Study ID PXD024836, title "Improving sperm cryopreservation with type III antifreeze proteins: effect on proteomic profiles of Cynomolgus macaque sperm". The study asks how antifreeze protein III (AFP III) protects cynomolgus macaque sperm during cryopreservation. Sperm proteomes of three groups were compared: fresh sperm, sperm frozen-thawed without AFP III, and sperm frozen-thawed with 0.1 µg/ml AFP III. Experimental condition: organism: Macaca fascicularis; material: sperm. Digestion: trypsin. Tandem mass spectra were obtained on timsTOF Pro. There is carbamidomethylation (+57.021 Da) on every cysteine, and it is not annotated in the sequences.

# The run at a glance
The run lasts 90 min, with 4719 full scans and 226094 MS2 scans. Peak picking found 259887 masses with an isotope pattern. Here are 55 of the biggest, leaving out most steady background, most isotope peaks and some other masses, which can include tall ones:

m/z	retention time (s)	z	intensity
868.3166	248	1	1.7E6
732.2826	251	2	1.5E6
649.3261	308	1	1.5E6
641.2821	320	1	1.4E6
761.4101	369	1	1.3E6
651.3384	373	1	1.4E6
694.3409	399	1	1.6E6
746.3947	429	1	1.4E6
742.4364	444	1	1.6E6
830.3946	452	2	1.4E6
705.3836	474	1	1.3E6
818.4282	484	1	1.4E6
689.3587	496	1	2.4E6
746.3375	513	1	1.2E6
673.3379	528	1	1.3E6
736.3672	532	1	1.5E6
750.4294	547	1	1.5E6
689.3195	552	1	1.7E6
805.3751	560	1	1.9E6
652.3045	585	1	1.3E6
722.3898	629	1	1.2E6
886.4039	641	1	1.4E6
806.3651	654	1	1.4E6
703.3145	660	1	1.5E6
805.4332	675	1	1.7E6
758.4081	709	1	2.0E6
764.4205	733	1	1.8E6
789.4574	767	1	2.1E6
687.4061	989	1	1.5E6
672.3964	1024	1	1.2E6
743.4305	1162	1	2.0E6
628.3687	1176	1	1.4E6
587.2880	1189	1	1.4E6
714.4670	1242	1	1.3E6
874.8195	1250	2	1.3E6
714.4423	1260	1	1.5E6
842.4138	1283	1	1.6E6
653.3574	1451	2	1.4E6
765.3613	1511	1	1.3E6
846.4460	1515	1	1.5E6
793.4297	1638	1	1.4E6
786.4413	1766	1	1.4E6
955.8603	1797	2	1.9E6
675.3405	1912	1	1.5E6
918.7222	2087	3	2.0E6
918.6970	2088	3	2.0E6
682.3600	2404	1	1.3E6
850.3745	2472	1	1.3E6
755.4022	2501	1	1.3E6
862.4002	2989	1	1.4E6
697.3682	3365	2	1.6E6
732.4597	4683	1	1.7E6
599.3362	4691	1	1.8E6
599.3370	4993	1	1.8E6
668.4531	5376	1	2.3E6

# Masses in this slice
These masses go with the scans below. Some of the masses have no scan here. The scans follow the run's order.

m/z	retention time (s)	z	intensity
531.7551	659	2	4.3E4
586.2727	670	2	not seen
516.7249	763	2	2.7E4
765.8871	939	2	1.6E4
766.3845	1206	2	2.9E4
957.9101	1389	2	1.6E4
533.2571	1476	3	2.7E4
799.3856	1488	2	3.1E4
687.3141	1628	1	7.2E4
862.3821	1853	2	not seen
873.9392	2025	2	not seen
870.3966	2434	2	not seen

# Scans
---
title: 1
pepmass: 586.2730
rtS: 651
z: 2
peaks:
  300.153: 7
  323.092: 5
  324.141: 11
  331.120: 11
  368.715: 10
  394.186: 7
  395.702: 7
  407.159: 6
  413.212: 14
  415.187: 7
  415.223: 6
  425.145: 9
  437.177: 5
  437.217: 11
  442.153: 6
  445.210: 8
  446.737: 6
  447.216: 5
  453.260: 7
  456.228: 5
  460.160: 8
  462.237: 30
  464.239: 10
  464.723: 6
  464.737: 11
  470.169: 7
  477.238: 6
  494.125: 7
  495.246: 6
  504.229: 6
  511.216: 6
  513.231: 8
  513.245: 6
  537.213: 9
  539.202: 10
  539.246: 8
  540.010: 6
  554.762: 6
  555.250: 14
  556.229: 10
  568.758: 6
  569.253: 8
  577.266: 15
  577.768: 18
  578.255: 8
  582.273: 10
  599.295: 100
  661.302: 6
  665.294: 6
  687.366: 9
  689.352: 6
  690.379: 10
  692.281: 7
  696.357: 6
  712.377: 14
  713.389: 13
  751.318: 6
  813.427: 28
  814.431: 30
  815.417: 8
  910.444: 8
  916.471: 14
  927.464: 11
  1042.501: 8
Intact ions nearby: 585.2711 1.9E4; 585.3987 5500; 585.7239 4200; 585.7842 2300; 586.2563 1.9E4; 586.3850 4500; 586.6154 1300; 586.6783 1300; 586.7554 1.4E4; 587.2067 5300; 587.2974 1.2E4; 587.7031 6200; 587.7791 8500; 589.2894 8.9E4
Assignment: EDNTIHWTR
Match probability: 99%
Explained peaks:
m/z 462.237: y3
m/z 599.295: y4
m/z 300.153: y4(2+)
m/z 712.377: y5
m/z 813.427: y6
m/z 927.464: y7
m/z 464.239: y7(2+)
m/z 1042.501: y8
m/z 460.160: b4
m/z 445.210: y3-NH3
m/z 582.273: y4-NH3
m/z 910.444: y7-NH3
m/z 513.231: y8-NH3(2+)
m/z 442.153: b4-H2O
m/z 692.281: b6-H2O
m/z 331.120: a3
m/z 577.266: prec-H2O(2+)
m/z 324.141: internal-HW
m/z 464.737: y7(2+) 13C
m/z 577.768: prec-H2O(2+) 13C

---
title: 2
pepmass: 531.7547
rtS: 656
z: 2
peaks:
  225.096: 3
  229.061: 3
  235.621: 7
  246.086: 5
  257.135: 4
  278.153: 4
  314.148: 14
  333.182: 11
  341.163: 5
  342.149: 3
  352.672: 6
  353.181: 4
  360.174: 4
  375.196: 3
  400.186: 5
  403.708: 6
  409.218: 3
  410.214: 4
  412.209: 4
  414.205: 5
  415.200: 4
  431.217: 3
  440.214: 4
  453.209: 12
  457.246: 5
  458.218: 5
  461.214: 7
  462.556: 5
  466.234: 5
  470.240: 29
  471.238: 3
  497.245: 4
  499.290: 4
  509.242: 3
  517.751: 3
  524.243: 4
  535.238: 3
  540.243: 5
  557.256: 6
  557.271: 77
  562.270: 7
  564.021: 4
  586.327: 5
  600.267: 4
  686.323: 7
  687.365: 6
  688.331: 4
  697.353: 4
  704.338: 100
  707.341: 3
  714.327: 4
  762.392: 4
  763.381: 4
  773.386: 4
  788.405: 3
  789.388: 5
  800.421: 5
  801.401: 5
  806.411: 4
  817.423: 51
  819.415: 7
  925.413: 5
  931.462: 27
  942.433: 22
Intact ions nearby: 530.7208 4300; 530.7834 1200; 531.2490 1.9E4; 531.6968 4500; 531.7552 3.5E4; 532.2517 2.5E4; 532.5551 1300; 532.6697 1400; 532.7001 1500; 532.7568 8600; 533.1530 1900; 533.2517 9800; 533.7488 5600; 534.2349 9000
Assignment: MNLFSHGTR
Match probability: 99%
Explained peaks:
m/z 333.182: y3
m/z 470.240: y4
m/z 235.621: y4(2+)
m/z 557.271: y5
m/z 704.338: y6
m/z 352.672: y6(2+)
m/z 817.423: y7
m/z 409.218: y7(2+)
m/z 931.462: y8
m/z 466.234: y8(2+)
m/z 246.086: b2
m/z 453.209: y4-NH3
m/z 540.243: y5-NH3
m/z 686.323: y6-H2O
m/z 229.061: b2-NH3
m/z 341.163: b3-H2O
m/z 225.096: internal-SH
m/z 375.196: internal-NLF

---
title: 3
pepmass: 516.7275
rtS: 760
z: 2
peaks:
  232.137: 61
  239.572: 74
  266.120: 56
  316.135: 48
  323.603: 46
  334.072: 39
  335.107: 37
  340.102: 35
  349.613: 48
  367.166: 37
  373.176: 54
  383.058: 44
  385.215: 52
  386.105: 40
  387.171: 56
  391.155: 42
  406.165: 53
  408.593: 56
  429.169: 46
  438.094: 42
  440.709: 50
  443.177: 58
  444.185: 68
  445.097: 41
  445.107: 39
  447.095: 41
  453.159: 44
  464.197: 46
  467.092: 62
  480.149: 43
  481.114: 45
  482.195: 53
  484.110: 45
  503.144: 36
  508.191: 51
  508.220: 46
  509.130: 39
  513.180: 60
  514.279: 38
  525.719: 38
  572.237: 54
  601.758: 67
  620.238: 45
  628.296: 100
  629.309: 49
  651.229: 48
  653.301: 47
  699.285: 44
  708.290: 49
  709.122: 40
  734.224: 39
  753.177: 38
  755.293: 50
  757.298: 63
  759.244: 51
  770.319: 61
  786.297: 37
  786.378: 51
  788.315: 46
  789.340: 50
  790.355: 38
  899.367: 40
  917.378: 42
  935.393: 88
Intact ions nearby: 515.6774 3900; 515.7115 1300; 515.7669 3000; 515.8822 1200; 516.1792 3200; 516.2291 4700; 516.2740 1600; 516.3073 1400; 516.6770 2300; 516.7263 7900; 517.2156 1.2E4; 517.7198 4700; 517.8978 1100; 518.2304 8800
Assignment: no confident match

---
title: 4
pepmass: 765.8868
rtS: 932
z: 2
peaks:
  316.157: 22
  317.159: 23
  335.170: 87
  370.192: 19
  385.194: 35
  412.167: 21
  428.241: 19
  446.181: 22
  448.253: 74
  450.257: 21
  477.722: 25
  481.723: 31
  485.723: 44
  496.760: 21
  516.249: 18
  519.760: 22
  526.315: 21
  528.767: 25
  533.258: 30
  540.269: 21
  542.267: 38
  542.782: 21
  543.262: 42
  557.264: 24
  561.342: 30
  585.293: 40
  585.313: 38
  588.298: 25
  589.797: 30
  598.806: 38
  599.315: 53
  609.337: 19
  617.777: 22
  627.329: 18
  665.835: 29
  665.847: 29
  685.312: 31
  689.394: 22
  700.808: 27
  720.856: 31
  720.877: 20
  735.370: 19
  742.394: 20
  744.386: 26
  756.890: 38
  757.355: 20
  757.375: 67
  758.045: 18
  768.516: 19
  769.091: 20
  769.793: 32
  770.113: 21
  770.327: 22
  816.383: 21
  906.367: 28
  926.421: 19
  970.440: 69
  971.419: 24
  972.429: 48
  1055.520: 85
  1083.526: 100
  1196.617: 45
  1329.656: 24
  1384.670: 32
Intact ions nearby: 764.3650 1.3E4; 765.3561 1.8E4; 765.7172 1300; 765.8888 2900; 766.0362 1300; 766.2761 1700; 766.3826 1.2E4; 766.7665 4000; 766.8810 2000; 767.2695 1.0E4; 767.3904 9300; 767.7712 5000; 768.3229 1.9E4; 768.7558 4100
Assignment: TVNNRPCQILMGK
Match probability: 99%
Explained peaks:
m/z 335.170: y3
m/z 448.253: y4
m/z 561.342: y5
m/z 689.394: y6
m/z 665.835: y11(2+)
m/z 585.313: b5
m/z 970.440: b8
m/z 485.723: b8(2+)
m/z 1083.526: b9
m/z 542.267: b9(2+)
m/z 1196.617: b10
m/z 598.806: b10(2+)
m/z 1384.670: b12
m/z 317.159: y3-H2O
m/z 533.258: b9-H2O(2+)
m/z 589.797: b10-H2O(2+)
m/z 756.890: prec-H2O(2+)
m/z 757.375: prec-NH3(2+)
m/z 385.194: internal-NNR

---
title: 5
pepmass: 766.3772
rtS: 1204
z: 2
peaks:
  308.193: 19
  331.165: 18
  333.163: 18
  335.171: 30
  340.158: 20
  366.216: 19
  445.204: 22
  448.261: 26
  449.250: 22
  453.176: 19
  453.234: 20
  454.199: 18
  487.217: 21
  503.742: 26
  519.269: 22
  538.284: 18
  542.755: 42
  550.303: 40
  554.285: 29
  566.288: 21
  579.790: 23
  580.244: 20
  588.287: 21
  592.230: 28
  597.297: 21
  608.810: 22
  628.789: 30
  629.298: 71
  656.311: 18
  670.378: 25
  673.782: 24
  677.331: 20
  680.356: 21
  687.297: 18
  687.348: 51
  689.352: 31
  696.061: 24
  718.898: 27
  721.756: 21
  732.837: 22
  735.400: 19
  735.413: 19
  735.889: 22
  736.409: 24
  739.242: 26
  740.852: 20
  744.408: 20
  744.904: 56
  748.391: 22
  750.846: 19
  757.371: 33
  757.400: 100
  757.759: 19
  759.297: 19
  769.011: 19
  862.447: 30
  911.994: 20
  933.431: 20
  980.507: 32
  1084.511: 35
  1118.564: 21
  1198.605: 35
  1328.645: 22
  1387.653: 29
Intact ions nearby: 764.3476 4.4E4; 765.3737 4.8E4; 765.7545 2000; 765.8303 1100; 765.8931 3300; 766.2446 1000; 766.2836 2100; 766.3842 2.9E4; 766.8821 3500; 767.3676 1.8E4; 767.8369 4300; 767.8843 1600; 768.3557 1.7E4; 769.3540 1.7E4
Assignment: unidentified

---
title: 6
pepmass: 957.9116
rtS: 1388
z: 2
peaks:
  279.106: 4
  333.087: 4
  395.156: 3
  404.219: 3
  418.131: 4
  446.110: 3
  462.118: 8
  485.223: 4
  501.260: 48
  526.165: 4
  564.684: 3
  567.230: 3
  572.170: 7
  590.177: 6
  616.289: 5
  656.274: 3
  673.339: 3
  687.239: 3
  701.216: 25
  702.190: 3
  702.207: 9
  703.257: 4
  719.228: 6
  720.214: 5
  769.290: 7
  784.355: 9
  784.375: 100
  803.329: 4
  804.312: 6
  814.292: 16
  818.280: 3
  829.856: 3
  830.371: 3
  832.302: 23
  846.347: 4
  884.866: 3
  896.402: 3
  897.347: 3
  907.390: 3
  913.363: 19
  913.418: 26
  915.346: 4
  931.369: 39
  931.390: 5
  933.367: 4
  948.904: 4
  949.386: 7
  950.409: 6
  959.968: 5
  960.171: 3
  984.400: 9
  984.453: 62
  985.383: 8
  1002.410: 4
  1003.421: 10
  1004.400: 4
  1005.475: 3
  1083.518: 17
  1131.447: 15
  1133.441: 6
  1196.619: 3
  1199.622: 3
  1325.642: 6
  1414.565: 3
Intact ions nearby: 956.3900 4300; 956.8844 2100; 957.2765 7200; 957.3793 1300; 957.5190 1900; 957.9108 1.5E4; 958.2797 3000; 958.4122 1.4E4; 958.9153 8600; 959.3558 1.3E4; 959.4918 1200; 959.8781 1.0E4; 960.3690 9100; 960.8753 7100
Assignment: EQCGDELVAEPADPGEAK
Match probability: 99%
Explained peaks:
m/z 501.260: y5
m/z 616.289: y6
m/z 784.375: y8
m/z 913.418: y9
m/z 984.453: y10
m/z 1083.518: y11
m/z 1196.619: y12
m/z 1325.642: y13
m/z 418.131: b3
m/z 590.177: b5
m/z 719.228: b6
m/z 832.302: b7
m/z 931.390: b8
m/z 1002.410: b9
m/z 1131.447: b10
m/z 1414.565: b13
m/z 896.402: y9-NH3
m/z 884.866: y17-NH3(2+)
m/z 572.170: b5-H2O
m/z 701.216: b6-H2O
m/z 702.207: b6-NH3
m/z 814.292: b7-H2O
m/z 913.363: b8-H2O
m/z 984.400: b9-H2O
m/z 985.383: b9-NH3
m/z 804.312: a7
m/z 948.904: prec-H2O(2+)
m/z 949.386: prec-NH3(2+)

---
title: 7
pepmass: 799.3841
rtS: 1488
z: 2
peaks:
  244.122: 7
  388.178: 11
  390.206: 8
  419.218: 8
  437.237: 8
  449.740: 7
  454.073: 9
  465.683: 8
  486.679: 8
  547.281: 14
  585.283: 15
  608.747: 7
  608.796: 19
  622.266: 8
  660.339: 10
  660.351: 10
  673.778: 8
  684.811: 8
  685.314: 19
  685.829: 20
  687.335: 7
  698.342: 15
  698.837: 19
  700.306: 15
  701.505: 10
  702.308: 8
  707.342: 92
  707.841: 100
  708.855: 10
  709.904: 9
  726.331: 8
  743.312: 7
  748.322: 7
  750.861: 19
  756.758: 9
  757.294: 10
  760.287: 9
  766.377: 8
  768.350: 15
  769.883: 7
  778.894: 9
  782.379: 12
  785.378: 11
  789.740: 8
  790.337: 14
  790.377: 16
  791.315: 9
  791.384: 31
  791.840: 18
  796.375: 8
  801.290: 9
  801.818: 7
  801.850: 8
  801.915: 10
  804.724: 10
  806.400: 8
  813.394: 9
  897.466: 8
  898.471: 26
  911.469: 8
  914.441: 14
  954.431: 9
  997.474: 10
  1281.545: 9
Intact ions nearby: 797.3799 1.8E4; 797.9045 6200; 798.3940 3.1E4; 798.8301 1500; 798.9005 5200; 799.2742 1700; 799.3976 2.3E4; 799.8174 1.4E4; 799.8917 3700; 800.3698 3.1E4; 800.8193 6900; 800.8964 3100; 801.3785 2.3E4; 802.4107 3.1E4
Assignment: PSPTTTDLTHQNTGK
Match probability: 99%
Explained peaks:
m/z 419.218: y4
m/z 547.281: y5
m/z 785.378: y7
m/z 898.471: y8
m/z 449.740: y8(2+)
m/z 707.342: y13(2+)
m/z 750.861: y14(2+)
m/z 585.283: b6
m/z 700.306: b7
m/z 813.394: b8
m/z 914.441: b9
m/z 726.331: b14(2+)
m/z 768.350: y7-NH3
m/z 698.342: y13-H2O(2+)
m/z 698.837: y13-NH3(2+)
m/z 790.377: prec-H2O(2+)
m/z 707.841: y13(2+) 13C

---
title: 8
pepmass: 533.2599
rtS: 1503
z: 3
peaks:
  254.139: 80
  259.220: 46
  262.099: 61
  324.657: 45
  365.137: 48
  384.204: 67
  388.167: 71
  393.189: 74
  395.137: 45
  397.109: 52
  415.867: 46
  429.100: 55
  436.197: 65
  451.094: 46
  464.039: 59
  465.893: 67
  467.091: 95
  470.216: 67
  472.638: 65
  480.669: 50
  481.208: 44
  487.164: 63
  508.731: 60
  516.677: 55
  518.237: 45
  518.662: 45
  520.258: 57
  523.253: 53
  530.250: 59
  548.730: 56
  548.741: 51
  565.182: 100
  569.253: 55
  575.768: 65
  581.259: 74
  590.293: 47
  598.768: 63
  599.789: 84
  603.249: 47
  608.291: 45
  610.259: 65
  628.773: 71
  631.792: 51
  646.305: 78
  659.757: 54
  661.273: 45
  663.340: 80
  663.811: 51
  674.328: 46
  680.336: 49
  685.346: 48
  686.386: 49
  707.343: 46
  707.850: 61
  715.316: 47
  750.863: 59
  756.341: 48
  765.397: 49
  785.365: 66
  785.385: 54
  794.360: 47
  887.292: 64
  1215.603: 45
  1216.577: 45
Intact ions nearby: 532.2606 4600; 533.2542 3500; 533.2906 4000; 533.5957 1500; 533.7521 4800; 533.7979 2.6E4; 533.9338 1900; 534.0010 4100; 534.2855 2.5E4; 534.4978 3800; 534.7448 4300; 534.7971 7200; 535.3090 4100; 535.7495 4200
Assignment: PSPTTTDLTHQNTGK
Match probability: 50%
Explained peaks:
m/z 785.385: y7
m/z 393.189: y7(2+)
m/z 1215.603: y11
m/z 608.291: y11(2+)
m/z 707.343: y13(2+)
m/z 750.863: y14(2+)
m/z 590.293: b11(2+)
m/z 530.250: y5-NH3
m/z 599.789: y11-NH3(2+)
m/z 707.850: y13(2+) 13C

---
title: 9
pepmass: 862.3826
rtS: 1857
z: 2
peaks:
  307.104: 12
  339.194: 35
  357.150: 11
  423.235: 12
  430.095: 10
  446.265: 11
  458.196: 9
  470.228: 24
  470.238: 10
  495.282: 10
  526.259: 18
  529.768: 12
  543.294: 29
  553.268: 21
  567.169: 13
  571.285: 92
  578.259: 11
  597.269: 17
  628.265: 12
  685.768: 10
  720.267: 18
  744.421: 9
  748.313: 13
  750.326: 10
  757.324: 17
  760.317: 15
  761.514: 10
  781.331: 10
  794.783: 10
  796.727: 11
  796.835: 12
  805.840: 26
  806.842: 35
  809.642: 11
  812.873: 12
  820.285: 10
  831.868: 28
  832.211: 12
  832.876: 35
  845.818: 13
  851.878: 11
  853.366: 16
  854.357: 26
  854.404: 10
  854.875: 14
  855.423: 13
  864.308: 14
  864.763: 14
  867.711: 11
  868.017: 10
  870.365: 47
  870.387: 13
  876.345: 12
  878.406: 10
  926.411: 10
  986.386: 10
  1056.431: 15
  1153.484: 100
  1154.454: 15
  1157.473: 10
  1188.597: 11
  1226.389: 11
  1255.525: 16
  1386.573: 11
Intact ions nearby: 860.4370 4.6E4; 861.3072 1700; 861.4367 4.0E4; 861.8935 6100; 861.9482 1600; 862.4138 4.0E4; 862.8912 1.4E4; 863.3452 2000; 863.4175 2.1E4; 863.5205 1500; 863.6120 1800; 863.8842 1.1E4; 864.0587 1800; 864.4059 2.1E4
Assignment: LPQMTPADSGEYVCR
Match probability: 90%
Explained peaks:
m/z 597.269: y4
m/z 870.365: y7
m/z 1056.431: y9
m/z 1153.484: y10
m/z 757.324: y13(2+)
m/z 805.840: y14(2+)
m/z 339.194: b3
m/z 470.238: b4
m/z 571.285: b5
m/z 854.404: b8
m/z 748.313: y13-H2O(2+)
m/z 796.835: y14-H2O(2+)
m/z 553.268: b5-H2O
m/z 543.294: a5
m/z 853.366: prec-H2O(2+)

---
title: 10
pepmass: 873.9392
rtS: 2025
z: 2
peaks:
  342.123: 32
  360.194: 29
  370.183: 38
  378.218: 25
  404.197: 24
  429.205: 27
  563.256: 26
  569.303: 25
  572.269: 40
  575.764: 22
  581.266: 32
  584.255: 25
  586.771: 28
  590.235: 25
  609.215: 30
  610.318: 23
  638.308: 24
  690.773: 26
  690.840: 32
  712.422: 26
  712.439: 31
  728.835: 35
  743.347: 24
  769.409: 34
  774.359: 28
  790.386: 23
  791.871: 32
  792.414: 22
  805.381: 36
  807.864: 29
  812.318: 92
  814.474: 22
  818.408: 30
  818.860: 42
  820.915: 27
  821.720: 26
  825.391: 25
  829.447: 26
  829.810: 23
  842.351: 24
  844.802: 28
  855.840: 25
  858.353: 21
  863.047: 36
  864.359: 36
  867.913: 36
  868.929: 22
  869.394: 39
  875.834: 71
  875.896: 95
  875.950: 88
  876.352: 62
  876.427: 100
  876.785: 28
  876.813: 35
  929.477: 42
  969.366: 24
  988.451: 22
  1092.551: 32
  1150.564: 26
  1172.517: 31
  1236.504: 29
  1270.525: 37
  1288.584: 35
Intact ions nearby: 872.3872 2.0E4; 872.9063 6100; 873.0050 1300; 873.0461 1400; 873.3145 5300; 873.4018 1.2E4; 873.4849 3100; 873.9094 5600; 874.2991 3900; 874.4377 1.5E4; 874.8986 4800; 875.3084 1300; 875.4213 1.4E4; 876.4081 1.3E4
Assignment: VLAQN(deam)AGYDPQETLVK
Match probability: 30%
Other possibilities: VLAQ(deam)NAGYDPQETLVK 20%
The site of the modification is ambiguous.
Explained peaks for the leading candidate:
m/z 814.474: y7
m/z 929.477: y8
m/z 1092.551: y9
m/z 818.408: b8
m/z 638.308: b7-NH3

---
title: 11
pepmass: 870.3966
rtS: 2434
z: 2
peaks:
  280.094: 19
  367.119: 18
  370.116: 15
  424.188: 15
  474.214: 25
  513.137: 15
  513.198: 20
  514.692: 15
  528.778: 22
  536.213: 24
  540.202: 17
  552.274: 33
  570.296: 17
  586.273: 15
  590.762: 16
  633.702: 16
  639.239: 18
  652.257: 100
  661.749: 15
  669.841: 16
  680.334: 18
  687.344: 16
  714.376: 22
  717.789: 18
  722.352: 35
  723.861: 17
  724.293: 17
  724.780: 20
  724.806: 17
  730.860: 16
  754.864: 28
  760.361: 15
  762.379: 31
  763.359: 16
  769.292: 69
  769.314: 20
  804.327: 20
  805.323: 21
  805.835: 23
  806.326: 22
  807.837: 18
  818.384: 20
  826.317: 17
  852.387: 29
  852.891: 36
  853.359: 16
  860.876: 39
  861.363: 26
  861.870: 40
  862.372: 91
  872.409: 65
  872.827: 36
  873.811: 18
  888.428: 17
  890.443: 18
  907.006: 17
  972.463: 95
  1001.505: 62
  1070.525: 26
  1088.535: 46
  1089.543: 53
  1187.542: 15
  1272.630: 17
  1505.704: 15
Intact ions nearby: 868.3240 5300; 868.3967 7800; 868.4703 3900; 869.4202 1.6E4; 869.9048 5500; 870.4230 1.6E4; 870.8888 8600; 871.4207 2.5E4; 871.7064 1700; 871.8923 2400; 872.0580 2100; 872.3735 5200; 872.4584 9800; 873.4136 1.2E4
Assignment: YALGFQHALSPSTSTC
Match probability: 99%
Explained peaks:
m/z 280.094: y2
m/z 367.119: y3
m/z 652.257: y6
m/z 852.387: y8
m/z 1505.704: y14
m/z 552.274: b5
m/z 680.334: b6
m/z 888.428: b8
m/z 1001.505: b9
m/z 1088.535: b10
m/z 1272.630: b12
m/z 687.344: b13(2+)
m/z 730.860: b14(2+)
m/z 1070.525: b10-H2O
m/z 722.352: b14-NH3(2+)
m/z 861.870: prec-NH3(2+)
m/z 474.214: internal-PSTST
m/z 1089.543: b10 13C

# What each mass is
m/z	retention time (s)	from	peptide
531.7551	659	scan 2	MNLFSHGTR
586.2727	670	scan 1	EDNTIHWTR
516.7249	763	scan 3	unlabelled
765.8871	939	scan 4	TVNNRPCQILMGK
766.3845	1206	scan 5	unlabelled
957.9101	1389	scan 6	EQCGDELVAEPADPGEAK
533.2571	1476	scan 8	PSPTTTDLTHQNTGK (only a guess)
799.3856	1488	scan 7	PSPTTTDLTHQNTGK
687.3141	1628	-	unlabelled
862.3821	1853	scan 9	LPQMTPADSGEYVCR
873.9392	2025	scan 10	VLAQN(deam)AGYDPQETLVK (only a guess)
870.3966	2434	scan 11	YALGFQHALSPSTSTC